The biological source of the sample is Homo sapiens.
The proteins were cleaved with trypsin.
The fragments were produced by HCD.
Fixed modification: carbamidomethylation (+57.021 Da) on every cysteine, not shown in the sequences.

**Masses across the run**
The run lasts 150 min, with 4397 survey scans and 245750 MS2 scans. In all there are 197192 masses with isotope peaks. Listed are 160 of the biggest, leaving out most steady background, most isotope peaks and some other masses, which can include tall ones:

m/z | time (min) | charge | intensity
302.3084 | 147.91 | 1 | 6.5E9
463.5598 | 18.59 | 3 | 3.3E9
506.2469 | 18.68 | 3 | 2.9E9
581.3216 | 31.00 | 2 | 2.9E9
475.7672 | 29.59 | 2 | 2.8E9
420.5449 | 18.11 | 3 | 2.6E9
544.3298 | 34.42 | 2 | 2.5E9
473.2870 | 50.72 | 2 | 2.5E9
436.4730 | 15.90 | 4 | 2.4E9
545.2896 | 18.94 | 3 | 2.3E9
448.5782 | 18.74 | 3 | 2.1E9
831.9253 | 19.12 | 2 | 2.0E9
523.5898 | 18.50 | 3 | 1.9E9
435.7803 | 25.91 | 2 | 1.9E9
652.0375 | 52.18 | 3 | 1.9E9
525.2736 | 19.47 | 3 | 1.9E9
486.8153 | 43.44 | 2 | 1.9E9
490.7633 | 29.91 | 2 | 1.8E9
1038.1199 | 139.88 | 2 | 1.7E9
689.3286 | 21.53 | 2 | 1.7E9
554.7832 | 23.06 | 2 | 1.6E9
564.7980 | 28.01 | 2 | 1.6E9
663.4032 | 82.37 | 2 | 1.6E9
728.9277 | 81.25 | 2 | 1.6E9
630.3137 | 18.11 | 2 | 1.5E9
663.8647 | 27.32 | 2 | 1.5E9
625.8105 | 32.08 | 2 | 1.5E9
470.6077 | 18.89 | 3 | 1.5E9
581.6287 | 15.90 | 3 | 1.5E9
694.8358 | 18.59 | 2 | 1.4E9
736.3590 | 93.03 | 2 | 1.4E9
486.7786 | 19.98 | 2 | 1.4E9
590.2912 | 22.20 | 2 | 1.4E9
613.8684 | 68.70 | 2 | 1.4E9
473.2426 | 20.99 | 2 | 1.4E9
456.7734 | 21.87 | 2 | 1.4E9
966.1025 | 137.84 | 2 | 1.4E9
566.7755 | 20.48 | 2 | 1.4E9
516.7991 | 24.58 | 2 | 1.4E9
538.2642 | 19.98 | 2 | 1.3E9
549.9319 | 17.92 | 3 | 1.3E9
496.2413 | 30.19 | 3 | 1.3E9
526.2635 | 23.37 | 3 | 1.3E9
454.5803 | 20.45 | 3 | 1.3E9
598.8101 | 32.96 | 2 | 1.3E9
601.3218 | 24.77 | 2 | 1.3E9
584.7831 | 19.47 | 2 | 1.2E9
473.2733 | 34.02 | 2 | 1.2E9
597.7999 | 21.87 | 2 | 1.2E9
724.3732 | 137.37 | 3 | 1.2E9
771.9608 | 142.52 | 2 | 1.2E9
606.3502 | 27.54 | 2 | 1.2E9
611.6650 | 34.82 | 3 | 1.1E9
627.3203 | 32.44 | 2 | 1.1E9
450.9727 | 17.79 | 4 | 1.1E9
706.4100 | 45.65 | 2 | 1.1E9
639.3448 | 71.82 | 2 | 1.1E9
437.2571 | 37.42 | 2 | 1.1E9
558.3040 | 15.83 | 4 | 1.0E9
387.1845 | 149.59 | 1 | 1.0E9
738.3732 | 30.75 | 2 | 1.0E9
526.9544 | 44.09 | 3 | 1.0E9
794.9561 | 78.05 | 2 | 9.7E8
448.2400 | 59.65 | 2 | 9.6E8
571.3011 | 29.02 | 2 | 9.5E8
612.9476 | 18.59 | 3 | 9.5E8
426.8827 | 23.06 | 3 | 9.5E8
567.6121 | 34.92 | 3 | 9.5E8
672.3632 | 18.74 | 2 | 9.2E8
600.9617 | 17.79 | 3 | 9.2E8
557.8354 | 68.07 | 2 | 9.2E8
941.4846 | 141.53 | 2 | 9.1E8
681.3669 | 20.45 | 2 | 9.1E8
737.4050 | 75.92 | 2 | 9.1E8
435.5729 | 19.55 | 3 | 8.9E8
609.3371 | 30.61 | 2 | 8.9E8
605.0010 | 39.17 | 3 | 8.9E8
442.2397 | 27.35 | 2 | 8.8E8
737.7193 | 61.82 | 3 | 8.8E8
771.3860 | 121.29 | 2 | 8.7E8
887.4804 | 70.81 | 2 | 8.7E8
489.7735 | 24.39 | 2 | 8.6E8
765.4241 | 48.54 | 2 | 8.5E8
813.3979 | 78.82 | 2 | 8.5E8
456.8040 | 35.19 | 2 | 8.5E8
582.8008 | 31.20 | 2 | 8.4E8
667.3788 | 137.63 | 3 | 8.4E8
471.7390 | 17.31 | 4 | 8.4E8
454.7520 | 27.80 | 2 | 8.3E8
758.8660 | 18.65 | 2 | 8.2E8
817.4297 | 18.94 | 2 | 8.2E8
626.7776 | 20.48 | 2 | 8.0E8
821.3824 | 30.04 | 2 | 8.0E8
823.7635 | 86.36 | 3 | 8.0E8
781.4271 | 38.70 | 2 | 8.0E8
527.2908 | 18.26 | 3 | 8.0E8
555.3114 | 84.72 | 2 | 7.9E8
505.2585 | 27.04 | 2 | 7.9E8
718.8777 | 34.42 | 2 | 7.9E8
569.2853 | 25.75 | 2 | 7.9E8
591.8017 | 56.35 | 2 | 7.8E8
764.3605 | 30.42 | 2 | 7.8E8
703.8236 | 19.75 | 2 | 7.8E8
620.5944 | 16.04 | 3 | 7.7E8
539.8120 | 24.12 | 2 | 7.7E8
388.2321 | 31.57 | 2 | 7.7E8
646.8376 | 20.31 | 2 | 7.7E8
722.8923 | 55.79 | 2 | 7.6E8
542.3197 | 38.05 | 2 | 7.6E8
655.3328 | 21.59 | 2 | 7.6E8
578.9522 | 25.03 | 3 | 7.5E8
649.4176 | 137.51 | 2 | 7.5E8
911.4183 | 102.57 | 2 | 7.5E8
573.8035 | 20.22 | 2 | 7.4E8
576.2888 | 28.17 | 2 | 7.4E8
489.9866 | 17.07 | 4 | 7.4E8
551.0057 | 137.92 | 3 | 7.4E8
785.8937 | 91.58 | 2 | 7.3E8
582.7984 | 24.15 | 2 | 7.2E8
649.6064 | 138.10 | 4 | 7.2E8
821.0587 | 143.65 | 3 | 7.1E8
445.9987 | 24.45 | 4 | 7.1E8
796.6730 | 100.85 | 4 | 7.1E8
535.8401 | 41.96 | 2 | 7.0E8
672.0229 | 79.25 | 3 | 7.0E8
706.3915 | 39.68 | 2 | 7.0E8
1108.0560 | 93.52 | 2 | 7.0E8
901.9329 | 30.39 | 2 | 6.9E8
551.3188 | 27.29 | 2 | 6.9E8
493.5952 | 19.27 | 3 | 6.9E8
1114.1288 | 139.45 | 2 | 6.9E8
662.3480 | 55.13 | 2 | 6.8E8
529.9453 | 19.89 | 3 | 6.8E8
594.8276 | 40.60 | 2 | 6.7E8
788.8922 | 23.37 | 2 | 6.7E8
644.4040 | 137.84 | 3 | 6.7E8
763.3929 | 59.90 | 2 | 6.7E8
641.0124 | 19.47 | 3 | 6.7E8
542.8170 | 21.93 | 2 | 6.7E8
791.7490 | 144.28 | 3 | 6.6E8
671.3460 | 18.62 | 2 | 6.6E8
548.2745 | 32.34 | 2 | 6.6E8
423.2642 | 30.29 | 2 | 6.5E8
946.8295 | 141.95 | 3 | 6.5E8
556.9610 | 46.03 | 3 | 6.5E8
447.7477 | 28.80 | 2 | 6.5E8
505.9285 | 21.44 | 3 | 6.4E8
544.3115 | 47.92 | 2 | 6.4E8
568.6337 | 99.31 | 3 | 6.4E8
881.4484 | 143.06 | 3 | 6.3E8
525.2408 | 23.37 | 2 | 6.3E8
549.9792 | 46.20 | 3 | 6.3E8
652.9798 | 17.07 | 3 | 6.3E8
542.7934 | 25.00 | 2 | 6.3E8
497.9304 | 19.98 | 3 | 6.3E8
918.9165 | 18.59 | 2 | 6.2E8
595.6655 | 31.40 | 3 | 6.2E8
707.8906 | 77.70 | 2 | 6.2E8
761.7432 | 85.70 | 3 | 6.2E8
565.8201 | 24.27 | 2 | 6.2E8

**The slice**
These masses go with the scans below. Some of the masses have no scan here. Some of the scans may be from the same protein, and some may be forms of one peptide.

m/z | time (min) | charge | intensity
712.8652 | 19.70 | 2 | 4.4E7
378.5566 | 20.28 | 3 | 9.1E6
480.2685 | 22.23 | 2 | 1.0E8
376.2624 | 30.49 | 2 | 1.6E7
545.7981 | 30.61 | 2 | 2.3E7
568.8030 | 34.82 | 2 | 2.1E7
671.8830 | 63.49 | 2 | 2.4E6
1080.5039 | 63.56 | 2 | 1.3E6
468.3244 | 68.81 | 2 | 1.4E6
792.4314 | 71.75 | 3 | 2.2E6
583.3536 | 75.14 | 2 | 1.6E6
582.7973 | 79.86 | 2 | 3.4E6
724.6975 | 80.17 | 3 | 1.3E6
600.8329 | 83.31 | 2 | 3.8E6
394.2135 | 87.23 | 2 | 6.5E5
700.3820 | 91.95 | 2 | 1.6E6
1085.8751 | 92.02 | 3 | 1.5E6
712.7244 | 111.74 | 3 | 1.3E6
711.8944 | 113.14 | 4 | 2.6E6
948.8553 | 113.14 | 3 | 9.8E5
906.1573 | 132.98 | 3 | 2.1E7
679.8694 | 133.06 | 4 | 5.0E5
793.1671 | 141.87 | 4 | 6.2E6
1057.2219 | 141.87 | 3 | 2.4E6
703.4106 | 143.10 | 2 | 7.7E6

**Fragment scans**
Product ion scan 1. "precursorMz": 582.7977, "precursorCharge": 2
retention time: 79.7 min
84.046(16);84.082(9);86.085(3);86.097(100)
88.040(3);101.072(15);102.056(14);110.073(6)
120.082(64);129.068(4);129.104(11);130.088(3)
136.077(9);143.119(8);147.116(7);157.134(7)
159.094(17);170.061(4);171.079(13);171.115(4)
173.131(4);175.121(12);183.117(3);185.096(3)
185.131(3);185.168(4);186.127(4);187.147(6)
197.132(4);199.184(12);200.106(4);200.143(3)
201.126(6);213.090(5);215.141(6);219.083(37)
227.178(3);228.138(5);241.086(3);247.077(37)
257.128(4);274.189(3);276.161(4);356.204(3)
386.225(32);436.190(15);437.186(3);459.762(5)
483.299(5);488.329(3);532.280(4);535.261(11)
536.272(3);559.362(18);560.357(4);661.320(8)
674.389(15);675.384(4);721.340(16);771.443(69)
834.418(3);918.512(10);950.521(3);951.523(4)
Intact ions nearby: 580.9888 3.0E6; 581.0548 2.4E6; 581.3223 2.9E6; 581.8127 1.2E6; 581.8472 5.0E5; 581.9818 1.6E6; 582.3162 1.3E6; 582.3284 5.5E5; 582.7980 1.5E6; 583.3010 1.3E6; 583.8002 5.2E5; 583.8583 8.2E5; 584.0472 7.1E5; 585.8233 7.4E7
Proposed sequence: DMFPDASLIR (very high, 99%)
From: ATP-dependent RNA helicase SUPV3L1, mitochondrial (SUPV3L1, Q8IYB8)
Ion assignments: 86.10 (immonium L/I) | 771.44 (y7) | 120.08 (immonium F) | 247.08 (b2) | 219.08 (a2) | 386.23 (y7²⁺) | 559.36 (y5) | 674.39 (y6) | 175.12 (y1) | 199.18 (int(LI-CO)) | 918.51 (y8) | 201.13 (int(SL)) | 459.76 (y8²⁺) | 213.09 (int(PD)) | 173.13 (int(SL-CO)) | 227.18 (int(LI)) | 488.33 (y4) | 183.12 (int(SL-H2O)) | 88.04 (a1) | 185.10 (int(PD-CO))

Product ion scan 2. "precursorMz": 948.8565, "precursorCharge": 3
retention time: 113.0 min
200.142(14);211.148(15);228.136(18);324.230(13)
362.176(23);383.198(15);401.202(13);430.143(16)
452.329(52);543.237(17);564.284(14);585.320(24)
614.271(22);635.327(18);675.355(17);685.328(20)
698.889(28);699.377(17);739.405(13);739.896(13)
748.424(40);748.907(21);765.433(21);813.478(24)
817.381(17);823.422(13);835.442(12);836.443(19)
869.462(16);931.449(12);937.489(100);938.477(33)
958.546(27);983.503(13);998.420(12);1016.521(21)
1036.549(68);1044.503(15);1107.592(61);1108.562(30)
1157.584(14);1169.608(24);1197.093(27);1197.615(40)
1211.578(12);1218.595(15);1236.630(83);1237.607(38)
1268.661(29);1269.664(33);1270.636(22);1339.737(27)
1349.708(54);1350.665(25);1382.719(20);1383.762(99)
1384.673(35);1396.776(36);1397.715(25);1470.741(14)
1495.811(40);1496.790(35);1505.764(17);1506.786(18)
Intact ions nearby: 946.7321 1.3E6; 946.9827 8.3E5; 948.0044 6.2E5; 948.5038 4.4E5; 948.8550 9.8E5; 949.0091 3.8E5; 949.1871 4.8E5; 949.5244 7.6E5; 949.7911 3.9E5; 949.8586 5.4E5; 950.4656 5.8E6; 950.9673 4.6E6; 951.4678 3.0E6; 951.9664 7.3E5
Proposed sequence: KPLLPYTPGSDVAGVIEAVGDNASAFKK (high, 90%)
From: Quinone oxidoreductase (CRYZ, Q08257)
Ion assignments: 937.49 (y9) | 1236.63 (y12) | 1036.55 (y10) | 1107.59 (y11) | 1349.71 (y13) | 452.33 (b4) | 1495.81 (b15) | 748.42 (b15²⁺) | 1396.78 (b14) | 698.89 (b14²⁺) | 1339.74 (b13) | 1197.09 (y24²⁺) | 813.48 (b7) | 1169.61 (b11) | 585.32 (b11²⁺) | 362.18 (int(PYT)) | 765.43 (y7) | 1016.52 (y21²⁺) | 228.14 (int(VAG)) | 675.36 (y13²⁺) | 869.46 (b17²⁺) | 1218.60 (y12-H2O) | 739.41 (b15-H2O²⁺) | 324.23 (int(PLL)) | 739.90 (b15-NH3²⁺)

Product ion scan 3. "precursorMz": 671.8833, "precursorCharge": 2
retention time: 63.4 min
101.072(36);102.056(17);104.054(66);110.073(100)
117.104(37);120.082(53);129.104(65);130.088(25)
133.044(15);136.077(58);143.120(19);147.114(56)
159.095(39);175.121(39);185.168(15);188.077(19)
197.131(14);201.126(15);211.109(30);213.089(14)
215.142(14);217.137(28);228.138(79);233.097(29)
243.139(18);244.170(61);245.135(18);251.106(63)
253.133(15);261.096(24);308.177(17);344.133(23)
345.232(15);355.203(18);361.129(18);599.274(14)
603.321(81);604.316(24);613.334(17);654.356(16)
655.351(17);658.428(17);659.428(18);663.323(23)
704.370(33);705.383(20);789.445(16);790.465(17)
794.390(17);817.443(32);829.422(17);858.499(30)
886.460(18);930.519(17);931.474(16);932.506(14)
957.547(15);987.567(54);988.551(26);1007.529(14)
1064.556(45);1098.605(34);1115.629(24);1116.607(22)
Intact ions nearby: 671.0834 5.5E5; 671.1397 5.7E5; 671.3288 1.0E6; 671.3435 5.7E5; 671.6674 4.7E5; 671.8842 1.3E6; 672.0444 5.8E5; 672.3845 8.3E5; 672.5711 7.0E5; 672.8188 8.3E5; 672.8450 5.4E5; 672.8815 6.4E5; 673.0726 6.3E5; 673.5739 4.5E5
Proposed sequence: VQQGLLTPDMLK (very high, 99%)
From: ATP-dependent RNA helicase SUPV3L1, mitochondrial (SUPV3L1, Q8IYB8)
Ion assignments: 603.32 (y5) | 228.14 (b2) | 104.05 (immonium M) | 129.10 (y1-H2O) | 147.11 (y1) | 987.57 (y9) | 101.07 (immonium Q) | 1098.61 (y10-NH3) | 704.37 (y6) | 817.44 (y7) | 211.11 (b2-NH3) | 130.09 (y1-NH3) | 1115.63 (y10) | 344.13 (int(PDM)) | 613.33 (y11-H2O²⁺) | 930.52 (y8)

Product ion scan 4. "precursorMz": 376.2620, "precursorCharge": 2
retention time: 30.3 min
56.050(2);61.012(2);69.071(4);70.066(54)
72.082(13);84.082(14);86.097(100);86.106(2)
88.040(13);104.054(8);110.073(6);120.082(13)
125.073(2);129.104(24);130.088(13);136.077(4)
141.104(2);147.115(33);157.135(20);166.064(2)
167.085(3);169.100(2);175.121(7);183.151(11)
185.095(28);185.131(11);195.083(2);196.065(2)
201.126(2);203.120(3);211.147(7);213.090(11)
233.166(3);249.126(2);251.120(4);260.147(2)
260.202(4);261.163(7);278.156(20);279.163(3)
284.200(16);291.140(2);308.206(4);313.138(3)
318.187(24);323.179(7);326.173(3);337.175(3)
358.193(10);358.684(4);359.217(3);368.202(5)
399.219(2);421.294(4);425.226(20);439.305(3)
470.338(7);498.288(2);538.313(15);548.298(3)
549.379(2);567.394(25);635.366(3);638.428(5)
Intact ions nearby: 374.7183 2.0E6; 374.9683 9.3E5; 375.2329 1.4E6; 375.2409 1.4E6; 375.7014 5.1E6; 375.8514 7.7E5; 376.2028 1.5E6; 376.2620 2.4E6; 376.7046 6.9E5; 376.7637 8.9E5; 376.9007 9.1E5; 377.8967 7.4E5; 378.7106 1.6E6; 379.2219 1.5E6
Proposed sequence: IAPPIIK (very high, 98%)
From: DNA damage-binding protein 1 (DDB1, Q16531) (or a close relative)
Ion assignments: 86.10 (immonium L/I) | 70.07 (immonium P) | 147.12 (y1) | 567.39 (y5) | 129.10 (y1-H2O) | 157.14 (a2) | 284.20 (y5²⁺) | 84.08 (immonium K-NH3) | 130.09 (y1-NH3) | 183.15 (int(PI-CO)) | 185.13 (b2) | 211.15 (int(PI)) | 470.34 (y4) | 638.43 (y6) | 260.20 (y2) | 141.10 (int(AP-CO)) | 169.10 (int(AP))

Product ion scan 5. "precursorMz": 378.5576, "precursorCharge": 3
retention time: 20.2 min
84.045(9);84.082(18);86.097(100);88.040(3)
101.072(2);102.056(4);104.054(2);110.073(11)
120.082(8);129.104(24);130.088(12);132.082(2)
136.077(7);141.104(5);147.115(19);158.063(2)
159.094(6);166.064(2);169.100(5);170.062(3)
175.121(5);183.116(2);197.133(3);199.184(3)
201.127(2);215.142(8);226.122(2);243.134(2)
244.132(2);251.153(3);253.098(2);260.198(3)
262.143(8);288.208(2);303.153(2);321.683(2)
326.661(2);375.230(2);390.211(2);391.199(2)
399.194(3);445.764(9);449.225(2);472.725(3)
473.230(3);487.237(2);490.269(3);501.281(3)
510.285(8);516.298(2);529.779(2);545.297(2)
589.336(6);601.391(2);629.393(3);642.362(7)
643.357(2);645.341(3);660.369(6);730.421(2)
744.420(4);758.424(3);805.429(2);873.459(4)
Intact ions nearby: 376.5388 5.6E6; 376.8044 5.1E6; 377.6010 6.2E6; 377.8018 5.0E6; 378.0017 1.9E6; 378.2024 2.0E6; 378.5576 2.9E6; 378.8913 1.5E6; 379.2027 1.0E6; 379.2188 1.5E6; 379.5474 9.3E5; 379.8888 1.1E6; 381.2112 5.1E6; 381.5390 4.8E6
Proposed sequence: LQIHPQELR (very low, 35%)
From: DNA damage-binding protein 1 (DDB1, Q16531), if the peptide is right
Ion assignments: 86.10 (immonium L/I) | 110.07 (immonium H) | 84.05 (immonium E-H2O) | 642.36 (y5) | 589.34 (b5) | 175.12 (y1) | 102.06 (immonium E) | 545.30 (y4) | 101.07 (immonium Q) | 288.21 (y2) | 390.21 (y6²⁺) | 321.68 (y5²⁺)

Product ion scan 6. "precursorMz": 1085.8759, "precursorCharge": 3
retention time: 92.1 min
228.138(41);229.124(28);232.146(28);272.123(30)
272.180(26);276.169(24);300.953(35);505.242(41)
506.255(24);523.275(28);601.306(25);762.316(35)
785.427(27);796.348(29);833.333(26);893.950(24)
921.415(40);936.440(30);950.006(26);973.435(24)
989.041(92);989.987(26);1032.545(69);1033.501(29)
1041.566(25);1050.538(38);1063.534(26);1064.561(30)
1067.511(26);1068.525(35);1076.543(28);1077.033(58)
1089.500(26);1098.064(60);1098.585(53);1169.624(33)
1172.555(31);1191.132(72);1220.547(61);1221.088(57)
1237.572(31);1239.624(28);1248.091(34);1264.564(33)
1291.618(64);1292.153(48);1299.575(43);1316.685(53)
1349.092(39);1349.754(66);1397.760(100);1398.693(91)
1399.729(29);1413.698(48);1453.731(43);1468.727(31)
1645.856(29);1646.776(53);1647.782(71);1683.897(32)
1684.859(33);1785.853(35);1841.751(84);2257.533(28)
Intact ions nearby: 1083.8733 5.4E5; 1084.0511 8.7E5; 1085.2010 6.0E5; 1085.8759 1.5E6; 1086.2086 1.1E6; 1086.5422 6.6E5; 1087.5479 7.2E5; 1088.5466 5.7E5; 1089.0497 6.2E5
Proposed sequence: EVTTGADSNGEMSPAELLHFQQQQALQVAR (low, 60%)
From: Forkhead box protein P4 (FOXP4, Q8IVH2), if the peptide is right
Ion assignments: 989.04 (y17²⁺) | 1032.55 (y18²⁺) | 1291.62 (y23²⁺) | 1098.06 (y19²⁺) | 1316.69 (y11) | 1453.73 (y12) | 1248.09 (y22²⁺) | 1169.62 (y10) | 1239.62 (y22-NH3²⁺) | 229.12 (y2-NH3) | 1041.57 (y9)

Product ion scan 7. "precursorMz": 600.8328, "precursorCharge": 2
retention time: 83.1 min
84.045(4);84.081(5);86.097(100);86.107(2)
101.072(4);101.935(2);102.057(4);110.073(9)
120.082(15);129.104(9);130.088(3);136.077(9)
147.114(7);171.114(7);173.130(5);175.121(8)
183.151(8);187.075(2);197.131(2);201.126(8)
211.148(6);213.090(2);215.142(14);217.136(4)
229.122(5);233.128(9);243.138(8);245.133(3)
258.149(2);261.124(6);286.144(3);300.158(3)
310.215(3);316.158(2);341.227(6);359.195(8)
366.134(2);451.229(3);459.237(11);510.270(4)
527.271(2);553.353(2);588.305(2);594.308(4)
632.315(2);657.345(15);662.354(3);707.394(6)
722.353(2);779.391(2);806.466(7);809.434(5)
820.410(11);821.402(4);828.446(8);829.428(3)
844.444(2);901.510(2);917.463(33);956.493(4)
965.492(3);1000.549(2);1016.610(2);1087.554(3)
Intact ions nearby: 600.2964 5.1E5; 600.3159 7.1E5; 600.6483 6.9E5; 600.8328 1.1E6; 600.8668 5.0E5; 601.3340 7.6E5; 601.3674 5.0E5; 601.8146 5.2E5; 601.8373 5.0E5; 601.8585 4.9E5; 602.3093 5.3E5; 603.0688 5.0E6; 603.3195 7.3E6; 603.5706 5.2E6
Proposed sequence: IGIPYFTAYR (very high, 99%)
From: Quinone oxidoreductase (CRYZ, Q08257)
Ion assignments: 86.10 (immonium L/I) | 917.46 (y7) | 657.35 (y5) | 120.08 (immonium F) | 820.41 (y6) | 459.24 (y7²⁺) | 136.08 (immonium Y) | 175.12 (y1) | 183.15 (int(IP-CO)) | 171.11 (b2) | 211.15 (int(IP)) | 261.12 (int(PY)) | 510.27 (y4) | 1087.55 (y9)

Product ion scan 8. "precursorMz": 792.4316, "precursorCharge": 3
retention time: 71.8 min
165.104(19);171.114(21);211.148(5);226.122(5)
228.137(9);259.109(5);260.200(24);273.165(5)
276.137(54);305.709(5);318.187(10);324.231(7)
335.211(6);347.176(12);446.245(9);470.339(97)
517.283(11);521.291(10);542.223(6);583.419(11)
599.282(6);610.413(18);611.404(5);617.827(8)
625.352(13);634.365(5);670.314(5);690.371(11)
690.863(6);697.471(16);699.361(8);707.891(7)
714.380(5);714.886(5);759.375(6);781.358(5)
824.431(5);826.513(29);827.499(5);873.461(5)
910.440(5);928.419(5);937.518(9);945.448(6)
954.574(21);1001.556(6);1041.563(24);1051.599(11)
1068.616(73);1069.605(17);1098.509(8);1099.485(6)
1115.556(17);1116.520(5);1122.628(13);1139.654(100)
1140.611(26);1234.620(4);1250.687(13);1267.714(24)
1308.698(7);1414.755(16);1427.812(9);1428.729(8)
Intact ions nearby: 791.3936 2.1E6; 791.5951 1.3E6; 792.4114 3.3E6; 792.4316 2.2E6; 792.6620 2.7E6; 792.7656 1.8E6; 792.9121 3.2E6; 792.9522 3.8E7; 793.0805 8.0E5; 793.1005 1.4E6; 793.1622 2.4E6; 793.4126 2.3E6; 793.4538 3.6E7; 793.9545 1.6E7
Proposed sequence: TPIQVESSPQPGLPAGEQLEGLK (low, 60%)
From: Cell division cycle-associated protein 3 (CDCA3, Q99618), if the peptide is right
Ion assignments: 260.20 (y2) | 1041.56 (y10) | 171.11 (a2) | 1414.76 (b14-NH3) | 521.29 (y10²⁺) | 1308.70 (y13) | 910.44 (y18-NH3²⁺) | 824.43 (b8-H2O) | 873.46 (y8)

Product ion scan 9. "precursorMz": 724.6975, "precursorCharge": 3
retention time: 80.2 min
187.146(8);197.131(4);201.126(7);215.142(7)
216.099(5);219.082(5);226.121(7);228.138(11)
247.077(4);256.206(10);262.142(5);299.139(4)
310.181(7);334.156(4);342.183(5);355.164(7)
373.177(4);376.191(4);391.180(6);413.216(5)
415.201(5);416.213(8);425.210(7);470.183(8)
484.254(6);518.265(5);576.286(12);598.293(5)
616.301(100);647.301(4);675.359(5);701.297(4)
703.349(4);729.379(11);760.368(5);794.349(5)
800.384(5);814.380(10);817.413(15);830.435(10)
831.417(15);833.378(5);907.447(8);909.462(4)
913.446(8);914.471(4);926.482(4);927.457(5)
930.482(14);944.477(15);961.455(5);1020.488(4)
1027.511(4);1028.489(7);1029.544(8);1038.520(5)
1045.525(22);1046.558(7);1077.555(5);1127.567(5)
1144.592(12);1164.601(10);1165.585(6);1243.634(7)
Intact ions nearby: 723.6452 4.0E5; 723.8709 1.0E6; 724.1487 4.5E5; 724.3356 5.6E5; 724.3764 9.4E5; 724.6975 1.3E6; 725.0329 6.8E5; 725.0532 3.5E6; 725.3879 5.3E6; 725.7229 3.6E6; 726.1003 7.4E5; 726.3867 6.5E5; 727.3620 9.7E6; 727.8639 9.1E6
Proposed sequence: LSPTPSMQDGLDLPSETDLR (low, 60%)
From: Cyclin-L1 (CCNL1, Q9UK58), if the peptide is right
Ion assignments: 616.30 (y5-NH3) | 1045.53 (y9) | 817.41 (y7) | 930.48 (y8) | 913.45 (y8-NH3) | 1028.49 (y9-NH3) | 201.13 (b2) | 800.38 (y7-NH3) | 1027.51 (y9-H2O)
Probably co-isolated: INNAAFEAVVVTNTIPQEDK, charge 3, m/z 725.05; its peaks: 262.14 (y2) | 391.18 (y3) | 413.22 (b4) | 484.25 (b5) | 729.38 (y6) | 1144.59 (y10)

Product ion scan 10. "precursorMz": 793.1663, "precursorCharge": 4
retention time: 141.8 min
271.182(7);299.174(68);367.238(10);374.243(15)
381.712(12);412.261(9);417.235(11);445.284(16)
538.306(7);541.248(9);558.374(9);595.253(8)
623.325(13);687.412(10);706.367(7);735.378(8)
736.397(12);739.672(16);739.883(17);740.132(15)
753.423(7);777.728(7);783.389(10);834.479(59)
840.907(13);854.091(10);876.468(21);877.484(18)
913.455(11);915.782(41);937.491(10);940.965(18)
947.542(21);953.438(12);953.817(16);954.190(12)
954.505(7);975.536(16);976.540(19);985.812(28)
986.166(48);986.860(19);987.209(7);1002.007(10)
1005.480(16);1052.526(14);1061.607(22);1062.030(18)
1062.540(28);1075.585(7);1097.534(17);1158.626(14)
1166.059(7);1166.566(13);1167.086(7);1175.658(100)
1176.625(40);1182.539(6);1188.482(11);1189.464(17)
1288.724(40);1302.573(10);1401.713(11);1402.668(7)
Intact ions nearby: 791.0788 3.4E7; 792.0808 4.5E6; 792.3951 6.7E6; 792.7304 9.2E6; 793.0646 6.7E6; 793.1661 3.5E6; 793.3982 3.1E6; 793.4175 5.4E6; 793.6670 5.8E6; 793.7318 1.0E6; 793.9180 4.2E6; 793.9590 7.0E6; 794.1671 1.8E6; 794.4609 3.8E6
Proposed sequence: LTPISVLDHALESLDNLRPGDCIVCFSK (high, 90%)
From: ATP-dependent RNA helicase SUPV3L1, mitochondrial (SUPV3L1, Q8IYB8)
Ion assignments: 915.78 (y24³⁺) | 985.81 (y26³⁺) | 1062.54 (y18²⁺+i) | 976.54 (b9) | 1062.03 (y18²⁺) | 940.97 (y16²⁺) | 1097.53 (y19²⁺) | 1005.48 (y17²⁺) | 840.91 (y14²⁺) | 1166.57 (y20²⁺+i) | 736.40 (b14-H2O²⁺) | 783.39 (y13²⁺) | 541.25 (y4) | 735.38 (y6-H2O) | 777.73 (y20³⁺) | 1166.06 (y20²⁺) | 1182.54 (y10)

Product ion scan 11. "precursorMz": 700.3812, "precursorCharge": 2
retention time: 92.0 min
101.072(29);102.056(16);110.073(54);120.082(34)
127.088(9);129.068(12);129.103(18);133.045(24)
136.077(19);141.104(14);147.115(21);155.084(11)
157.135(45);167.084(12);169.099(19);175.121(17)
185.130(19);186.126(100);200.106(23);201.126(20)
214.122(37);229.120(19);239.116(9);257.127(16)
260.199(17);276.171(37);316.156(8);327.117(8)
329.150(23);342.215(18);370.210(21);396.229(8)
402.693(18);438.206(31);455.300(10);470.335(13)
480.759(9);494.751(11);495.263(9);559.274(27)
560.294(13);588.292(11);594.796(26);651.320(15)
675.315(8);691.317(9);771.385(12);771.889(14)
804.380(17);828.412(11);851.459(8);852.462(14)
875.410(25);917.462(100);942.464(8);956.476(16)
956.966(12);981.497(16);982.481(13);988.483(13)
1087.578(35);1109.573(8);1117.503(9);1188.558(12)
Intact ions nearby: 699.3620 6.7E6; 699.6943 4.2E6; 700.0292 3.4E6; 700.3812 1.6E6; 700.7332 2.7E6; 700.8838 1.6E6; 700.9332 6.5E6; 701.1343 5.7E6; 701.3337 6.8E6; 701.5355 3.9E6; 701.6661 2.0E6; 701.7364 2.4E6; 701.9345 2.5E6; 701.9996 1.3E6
Against scan 7, this peptide measures about 199.10 Da heavier. Recurring here: scan 7's y1, y7 and y9. Moved by the same mass: scan 7's b2 to 370.21 (b5 here).
Proposed sequence: GAAIGIPYFTAYR (very high, 99%)
From: Quinone oxidoreductase (CRYZ, Q08257)
Ion assignments: 917.46 (y7) | 1087.58 (y9) | 120.08 (immonium F) | 101.07 (a2) | 200.11 (b3) | 370.21 (b5) | 136.08 (immonium Y) | 342.22 (a5) | 175.12 (y1) | 129.07 (b2)

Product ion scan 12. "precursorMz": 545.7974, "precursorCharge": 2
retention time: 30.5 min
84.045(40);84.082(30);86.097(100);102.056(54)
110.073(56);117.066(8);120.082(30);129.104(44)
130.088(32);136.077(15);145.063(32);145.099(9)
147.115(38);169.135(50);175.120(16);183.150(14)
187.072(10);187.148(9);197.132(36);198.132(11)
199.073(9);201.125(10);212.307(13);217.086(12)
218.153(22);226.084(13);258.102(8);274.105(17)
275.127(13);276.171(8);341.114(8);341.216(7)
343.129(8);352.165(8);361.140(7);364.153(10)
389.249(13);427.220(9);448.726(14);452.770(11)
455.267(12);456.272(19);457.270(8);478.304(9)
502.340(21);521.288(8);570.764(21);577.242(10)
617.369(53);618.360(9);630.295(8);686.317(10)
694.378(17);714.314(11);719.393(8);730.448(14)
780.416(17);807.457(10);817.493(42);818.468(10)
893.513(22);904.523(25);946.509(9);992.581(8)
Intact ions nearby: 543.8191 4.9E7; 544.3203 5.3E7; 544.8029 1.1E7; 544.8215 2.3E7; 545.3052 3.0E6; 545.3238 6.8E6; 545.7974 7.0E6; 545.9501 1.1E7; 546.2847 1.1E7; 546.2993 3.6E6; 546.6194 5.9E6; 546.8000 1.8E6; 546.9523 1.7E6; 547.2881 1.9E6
Proposed sequence: SGESIDIITR (very high, 99%)
From: DNA damage-binding protein 1 (DDB1, Q16531)
Ion assignments: 86.10 (immonium L/I) | 102.06 (immonium E) | 617.37 (y5) | 817.49 (y7) | 84.05 (immonium E-H2O) | 145.06 (b2) | 502.34 (y4) | 274.11 (b3) | 175.12 (y1) | 730.45 (y6) | 389.25 (y3) | 946.51 (y8) | 117.07 (a2) | 276.17 (y2) | 343.13 (b4-H2O) | 361.14 (b4)

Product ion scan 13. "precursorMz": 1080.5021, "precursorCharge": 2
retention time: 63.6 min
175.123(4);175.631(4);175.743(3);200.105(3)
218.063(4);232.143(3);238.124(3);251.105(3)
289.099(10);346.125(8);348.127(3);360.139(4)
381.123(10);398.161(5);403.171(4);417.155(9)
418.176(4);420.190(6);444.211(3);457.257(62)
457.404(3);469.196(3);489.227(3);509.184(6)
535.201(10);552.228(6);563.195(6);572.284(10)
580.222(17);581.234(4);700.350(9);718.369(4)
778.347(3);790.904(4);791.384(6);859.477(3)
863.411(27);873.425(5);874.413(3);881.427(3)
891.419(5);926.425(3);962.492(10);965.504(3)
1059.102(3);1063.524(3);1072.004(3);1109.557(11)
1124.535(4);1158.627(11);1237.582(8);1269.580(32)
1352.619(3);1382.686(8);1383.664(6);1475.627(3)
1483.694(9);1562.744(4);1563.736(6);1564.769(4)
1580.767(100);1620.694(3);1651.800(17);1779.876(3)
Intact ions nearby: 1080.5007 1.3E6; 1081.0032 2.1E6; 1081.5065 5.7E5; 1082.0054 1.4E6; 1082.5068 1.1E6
Proposed sequence: YGCQAPTICFVYQDPQGR (very high, 99%)
From: DNA damage-binding protein 1 (DDB1, Q16531)
Ion assignments: 1580.77 (y13) | 457.26 (y4) | 1269.58 (y10) | 863.41 (y7) | 1651.80 (y14) | 580.22 (b5) | 1109.56 (y9) | 962.49 (y8) | 381.12 (b3) | 572.28 (y5) | 289.10 (int(CQ)) | 700.35 (y6) | 1483.69 (y12) | 1382.69 (y11) | 552.23 (a5) | 509.18 (b4) | 563.20 (b5-NH3) | 1563.74 (y13-NH3) | 891.42 (b8) | 718.37 (int(PTICFV)) | 218.06 (int(GC)) | 175.12 (y1) | 360.14 (int(CQA)) | 1562.74 (y13-H2O) | 232.14 (y2) | 1779.88 (y15) | 881.43 (y15-H2O²⁺) | 200.11 (int(QA))

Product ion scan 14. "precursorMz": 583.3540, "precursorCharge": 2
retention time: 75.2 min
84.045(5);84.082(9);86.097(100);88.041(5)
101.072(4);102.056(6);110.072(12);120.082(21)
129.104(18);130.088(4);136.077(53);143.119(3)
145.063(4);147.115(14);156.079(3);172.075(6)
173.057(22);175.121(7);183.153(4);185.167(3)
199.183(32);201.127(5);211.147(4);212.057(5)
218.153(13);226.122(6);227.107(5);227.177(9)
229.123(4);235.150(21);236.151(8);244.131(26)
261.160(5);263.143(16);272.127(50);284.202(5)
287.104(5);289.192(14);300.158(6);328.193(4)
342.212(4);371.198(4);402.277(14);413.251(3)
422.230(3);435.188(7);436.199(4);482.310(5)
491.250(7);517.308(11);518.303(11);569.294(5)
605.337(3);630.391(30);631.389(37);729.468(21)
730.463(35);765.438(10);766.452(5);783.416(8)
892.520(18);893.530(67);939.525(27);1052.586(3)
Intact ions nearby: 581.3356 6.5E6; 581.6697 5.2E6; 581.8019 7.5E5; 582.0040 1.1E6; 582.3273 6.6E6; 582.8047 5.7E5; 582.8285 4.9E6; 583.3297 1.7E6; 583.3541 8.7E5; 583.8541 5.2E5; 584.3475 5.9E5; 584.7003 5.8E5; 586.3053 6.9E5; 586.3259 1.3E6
Proposed sequence: IIGVTLFSSTK (moderate, 80%)
From: Quinone oxidoreductase (CRYZ, Q08257), if the peptide is right
Ion assignments: 86.10 (immonium L/I) | 199.18 (a2) | 939.53 (y9) | 120.08 (immonium F) | 129.10 (y1-H2O) | 147.12 (y1) | 518.30 (y10-NH3²⁺) | 227.18 (b2) | 84.08 (immonium K-NH3) | 783.42 (y7) | 284.20 (b3) | 569.29 (y5) | 130.09 (y1-NH3) | 422.23 (y4) | 1052.59 (y10)

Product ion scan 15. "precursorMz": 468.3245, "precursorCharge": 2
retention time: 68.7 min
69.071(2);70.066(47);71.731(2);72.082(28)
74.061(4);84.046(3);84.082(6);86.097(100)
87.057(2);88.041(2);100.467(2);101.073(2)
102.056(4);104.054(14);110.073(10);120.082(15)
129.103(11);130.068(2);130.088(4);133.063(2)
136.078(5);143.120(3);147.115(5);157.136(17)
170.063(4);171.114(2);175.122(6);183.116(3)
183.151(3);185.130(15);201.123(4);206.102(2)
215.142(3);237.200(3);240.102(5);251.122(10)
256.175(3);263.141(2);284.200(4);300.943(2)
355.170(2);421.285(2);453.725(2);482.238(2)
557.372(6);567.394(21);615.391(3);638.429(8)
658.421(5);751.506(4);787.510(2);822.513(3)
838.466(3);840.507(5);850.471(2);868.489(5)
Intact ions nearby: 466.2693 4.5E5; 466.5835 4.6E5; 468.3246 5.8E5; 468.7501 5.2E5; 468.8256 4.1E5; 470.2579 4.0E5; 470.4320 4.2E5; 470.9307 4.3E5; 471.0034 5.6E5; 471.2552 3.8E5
Relative to scan 4, this peptide measures about 184.12 Da heavier. Recurring here: scan 4's b2, y1, y5, y5²⁺ and y6.
Proposed sequence: LAIAPPIIK (high, 95%)
From: DNA damage-binding protein 1 (DDB1, Q16531)
Ion assignments: 86.10 (immonium L/I) | 70.07 (immonium P) | 567.39 (y5) | 157.14 (a2) | 185.13 (b2) | 129.10 (y1-H2O) | 638.43 (y6) | 84.08 (immonium K-NH3) | 147.12 (y1) | 658.42 (b7-H2O) | 751.51 (y7) | 284.20 (y5²⁺) | 130.09 (y1-NH3) | 421.29 (int(PPII))

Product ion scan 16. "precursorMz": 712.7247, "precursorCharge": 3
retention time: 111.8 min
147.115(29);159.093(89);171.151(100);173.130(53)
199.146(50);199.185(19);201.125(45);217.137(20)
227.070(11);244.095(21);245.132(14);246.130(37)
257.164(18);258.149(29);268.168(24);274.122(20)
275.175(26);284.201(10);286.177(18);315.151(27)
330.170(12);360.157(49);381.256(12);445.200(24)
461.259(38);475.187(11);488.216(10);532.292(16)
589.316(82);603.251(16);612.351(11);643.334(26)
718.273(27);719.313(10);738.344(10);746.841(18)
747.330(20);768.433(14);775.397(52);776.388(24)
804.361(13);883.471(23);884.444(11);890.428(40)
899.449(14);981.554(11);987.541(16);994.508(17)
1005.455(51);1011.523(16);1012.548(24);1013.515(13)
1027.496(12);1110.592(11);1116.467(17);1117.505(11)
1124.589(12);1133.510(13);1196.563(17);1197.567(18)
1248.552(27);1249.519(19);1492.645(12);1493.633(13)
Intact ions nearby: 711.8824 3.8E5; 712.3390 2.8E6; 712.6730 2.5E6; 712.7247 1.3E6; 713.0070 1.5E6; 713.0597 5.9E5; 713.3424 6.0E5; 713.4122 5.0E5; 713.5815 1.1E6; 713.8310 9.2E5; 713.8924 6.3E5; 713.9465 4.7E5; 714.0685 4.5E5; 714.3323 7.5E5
Proposed sequence: DLQKELDGIIQDGVHNITK (high, 90%)
From: ATP-dependent RNA helicase SUPV3L1, mitochondrial (SUPV3L1, Q8IYB8)
Ion assignments: 201.13 (a2) | 147.12 (y1) | 1012.55 (b9) | 883.47 (y8) | 994.51 (b9-H2O) | 1011.52 (y9) | 899.45 (b8) | 768.43 (y7) | 1124.59 (y10) | 612.35 (y5)

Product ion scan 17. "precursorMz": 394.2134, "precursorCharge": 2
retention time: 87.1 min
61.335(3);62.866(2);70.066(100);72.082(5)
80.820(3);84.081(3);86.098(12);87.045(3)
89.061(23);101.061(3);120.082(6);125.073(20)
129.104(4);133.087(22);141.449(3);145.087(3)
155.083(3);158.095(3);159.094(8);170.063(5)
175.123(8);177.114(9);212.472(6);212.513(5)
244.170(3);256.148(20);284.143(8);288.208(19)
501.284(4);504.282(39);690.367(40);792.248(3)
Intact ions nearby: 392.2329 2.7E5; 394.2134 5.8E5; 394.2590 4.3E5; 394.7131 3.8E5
Proposed sequence: no peptide assigned

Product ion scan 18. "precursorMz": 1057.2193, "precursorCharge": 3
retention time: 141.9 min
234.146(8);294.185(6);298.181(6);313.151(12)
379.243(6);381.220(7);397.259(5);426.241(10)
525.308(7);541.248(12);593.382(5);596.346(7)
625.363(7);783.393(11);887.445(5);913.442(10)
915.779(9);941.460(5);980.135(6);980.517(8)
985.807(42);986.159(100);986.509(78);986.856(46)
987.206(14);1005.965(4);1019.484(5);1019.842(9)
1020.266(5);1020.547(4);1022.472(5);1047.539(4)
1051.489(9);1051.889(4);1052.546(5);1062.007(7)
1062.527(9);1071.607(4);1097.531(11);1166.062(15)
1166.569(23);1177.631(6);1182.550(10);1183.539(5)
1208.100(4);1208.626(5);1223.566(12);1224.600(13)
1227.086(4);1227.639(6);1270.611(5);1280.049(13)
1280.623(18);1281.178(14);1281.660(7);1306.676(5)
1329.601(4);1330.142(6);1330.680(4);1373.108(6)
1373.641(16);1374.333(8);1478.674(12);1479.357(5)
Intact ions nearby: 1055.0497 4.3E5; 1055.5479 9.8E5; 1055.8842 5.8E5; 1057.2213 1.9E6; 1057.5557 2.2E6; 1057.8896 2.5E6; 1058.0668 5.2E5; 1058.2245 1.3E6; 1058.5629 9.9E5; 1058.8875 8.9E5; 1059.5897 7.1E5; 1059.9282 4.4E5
The same neutral mass as scan 10, in a different charge state and at about the same time. Shared peaks include that scan's y4, y10, y13²⁺, y18²⁺, y19²⁺ and y20²⁺.
Proposed sequence: LTPISVLDHALESLDNLRPGDCIVCFSK (high, 90%)
From: ATP-dependent RNA helicase SUPV3L1, mitochondrial (SUPV3L1, Q8IYB8)
Ion assignments: 1166.57 (y20²⁺+i) | 1166.06 (y20²⁺) | 541.25 (y4) | 1223.57 (y21²⁺) | 1097.53 (y19²⁺) | 783.39 (y13²⁺) | 913.44 (y7) | 1182.55 (y10) | 234.15 (y2) | 381.22 (y3) | 1062.01 (y18²⁺) | 294.19 (b3-H2O) | 1306.68 (b24-NH3²⁺) | 1071.61 (b20²⁺)

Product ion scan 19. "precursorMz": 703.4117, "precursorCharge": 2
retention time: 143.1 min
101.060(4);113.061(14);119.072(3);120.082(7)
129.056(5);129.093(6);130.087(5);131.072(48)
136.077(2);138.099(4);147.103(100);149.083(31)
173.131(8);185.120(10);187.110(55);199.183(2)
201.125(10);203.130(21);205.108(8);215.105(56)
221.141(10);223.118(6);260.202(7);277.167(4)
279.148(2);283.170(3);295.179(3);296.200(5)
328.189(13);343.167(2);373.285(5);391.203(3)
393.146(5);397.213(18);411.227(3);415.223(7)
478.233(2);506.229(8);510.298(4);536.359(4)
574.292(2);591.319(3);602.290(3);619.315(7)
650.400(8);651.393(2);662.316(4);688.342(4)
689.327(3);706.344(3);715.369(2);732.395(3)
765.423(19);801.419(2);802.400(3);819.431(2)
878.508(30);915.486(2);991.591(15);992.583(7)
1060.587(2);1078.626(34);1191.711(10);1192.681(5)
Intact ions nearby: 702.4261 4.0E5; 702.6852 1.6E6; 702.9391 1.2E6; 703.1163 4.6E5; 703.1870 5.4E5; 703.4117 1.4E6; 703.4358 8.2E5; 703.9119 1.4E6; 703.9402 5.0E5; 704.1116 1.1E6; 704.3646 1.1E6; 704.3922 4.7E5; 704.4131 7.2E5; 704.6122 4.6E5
Proposed sequence: DVLSLLDNYLIK (very high, 99%)
From: 14-3-3 protein gamma (YWHAG, P61981)
Ion assignments: 215.11 (b2) | 187.11 (a2) | 1078.63 (y9) | 878.51 (y7) | 765.42 (y6) | 397.21 (b4-H2O) | 991.59 (y8) | 328.19 (b3) | 1191.71 (y10) | 201.13 (int(LS)) | 506.23 (int(LDNY)) | 650.40 (y5) | 173.13 (int(LS-CO)) | 415.22 (b4) | 260.20 (y2) | 373.29 (y3) | 130.09 (y1-NH3) | 393.15 (int(DNY)) | 510.30 (b5-H2O) | 391.20 (int(NYL)) | 343.17 (int(LDN)) | 136.08 (immonium Y)

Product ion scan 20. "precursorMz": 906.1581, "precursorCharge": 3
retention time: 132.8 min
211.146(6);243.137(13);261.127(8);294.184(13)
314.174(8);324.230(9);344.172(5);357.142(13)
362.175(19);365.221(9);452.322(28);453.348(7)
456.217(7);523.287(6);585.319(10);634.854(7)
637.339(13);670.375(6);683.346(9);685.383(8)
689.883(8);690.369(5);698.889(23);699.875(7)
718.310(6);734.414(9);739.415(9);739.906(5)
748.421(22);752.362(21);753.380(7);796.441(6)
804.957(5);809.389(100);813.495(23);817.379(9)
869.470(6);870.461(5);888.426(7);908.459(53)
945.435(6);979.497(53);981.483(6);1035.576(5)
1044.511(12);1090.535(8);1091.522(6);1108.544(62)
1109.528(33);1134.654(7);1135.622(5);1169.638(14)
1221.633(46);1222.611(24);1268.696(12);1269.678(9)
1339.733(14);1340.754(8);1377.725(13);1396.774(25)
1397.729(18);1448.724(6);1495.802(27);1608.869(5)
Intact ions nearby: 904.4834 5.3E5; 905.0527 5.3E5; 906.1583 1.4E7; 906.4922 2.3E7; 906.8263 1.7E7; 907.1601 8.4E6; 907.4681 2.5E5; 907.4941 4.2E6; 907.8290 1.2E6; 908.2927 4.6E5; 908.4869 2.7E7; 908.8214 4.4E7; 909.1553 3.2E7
Against scan 2, this peptide measures about 128.10 Da lighter. Recurring here: scan 2's b7, b11²⁺, b13, b14, b14²⁺, b15, b15²⁺ and b17²⁺. Moved by the same mass: scan 2's y7 to 637.34 (y6 here), y9 to 809.39 (y8 here), y10 to 908.46 (y9 here), y11 to 979.50 (y10 here), y12 to 1108.54 (y11 here).
Proposed sequence: KPLLPYTPGSDVAGVIEAVGDNASAFK (very high, 99%)
From: Quinone oxidoreductase (CRYZ, Q08257)
Ion assignments: 809.39 (y8) | 1108.54 (y11) | 908.46 (y9) | 979.50 (y10) | 1221.63 (y12) | 452.32 (b4) | 1495.80 (b15) | 1396.77 (b14) | 813.50 (b7) | 698.89 (b14²⁺) | 748.42 (b15²⁺) | 752.36 (y7) | 362.18 (int(PYT)) | 1169.64 (b11) | 1339.73 (b13) | 1377.73 (y14) | 294.18 (y2) | 243.14 (int(IE)) | 637.34 (y6) | 357.14 (int(PGSD)) | 1268.70 (b12) | 585.32 (b11²⁺) | 324.23 (int(PLL)) | 739.42 (b15-H2O²⁺) | 365.22 (y3) | 314.17 (int(IEA)) | 261.13 (int(PY)) | 1090.54 (y11-H2O) | 689.88 (b14-H2O²⁺) | 634.85 (b12²⁺) | 456.22 (int(PGSDV)) | 670.38 (b13²⁺) | 211.15 (int(PL)) | 1448.72 (y15) | 796.44 (b16-NH3²⁺) | 523.29 (y5) | 1091.52 (y11-NH3) | 869.47 (b17²⁺) | 804.96 (b16²⁺) | 739.91 (b15-NH3²⁺) | 690.37 (b14-NH3²⁺)

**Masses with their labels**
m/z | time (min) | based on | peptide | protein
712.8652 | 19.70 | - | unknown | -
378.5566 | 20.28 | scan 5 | LQIHPQELR (only a guess) | DDB1, if the peptide is right
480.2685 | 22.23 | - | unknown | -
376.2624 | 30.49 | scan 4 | IAPPIIK | DDB1 (or a close relative)
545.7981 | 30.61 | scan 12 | SGESIDIITR | DDB1
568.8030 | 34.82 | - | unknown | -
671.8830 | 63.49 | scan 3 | VQQGLLTPDMLK | SUPV3L1
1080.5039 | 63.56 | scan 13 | YGCQAPTICFVYQDPQGR | DDB1
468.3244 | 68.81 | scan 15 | LAIAPPIIK | DDB1
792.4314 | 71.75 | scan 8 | TPIQVESSPQPGLPAGEQLEGLK (uncertain) | CDCA3, if the peptide is right
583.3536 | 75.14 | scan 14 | IIGVTLFSSTK (uncertain) | CRYZ, if the peptide is right
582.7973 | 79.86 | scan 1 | DMFPDASLIR | SUPV3L1
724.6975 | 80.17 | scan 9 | LSPTPSMQDGLDLPSETDLR (uncertain) | CCNL1, if the peptide is right
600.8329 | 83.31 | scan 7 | IGIPYFTAYR | CRYZ
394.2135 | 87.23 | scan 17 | unknown | -
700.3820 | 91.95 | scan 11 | GAAIGIPYFTAYR | CRYZ
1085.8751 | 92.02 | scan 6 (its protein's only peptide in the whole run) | EVTTGADSNGEMSPAELLHFQQQQALQVAR (uncertain) | FOXP4, if the peptide is right (rests on one peptide)
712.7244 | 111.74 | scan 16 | DLQKELDGIIQDGVHNITK | SUPV3L1
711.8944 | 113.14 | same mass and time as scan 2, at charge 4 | KPLLPYTPGSDVAGVIEAVGDNASAFKK | CRYZ
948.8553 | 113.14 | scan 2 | KPLLPYTPGSDVAGVIEAVGDNASAFKK | CRYZ
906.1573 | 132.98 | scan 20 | KPLLPYTPGSDVAGVIEAVGDNASAFK | CRYZ
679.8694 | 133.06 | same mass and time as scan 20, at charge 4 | KPLLPYTPGSDVAGVIEAVGDNASAFK | CRYZ
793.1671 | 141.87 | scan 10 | LTPISVLDHALESLDNLRPGDCIVCFSK | SUPV3L1
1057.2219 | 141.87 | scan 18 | LTPISVLDHALESLDNLRPGDCIVCFSK | SUPV3L1
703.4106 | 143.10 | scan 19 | DVLSLLDNYLIK | YWHAG

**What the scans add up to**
- Scans 1, 3, 10, 16 and 18: 4 peptides of ATP-dependent RNA helicase SUPV3L1, mitochondrial (SUPV3L1, Q8IYB8). These scans cover residues 348-375, 647-675 and 738-749 of its 786 residues.
- Scans 2, 7, 11 and 20: 4 peptides of Quinone oxidoreductase (CRYZ, Q08257). These scans cover residues 62-89 and 126-138 of its 329 residues. Scan 14 may belong here too.
- Scans 4, 12, 13 and 15: 4 peptides of DNA damage-binding protein 1 (DDB1, Q16531). These scans cover residues 94-103, 171-188 and 246-254 of its 1140 residues. 1 of the peptides could also come from a close relative. Scan 5 may belong here too.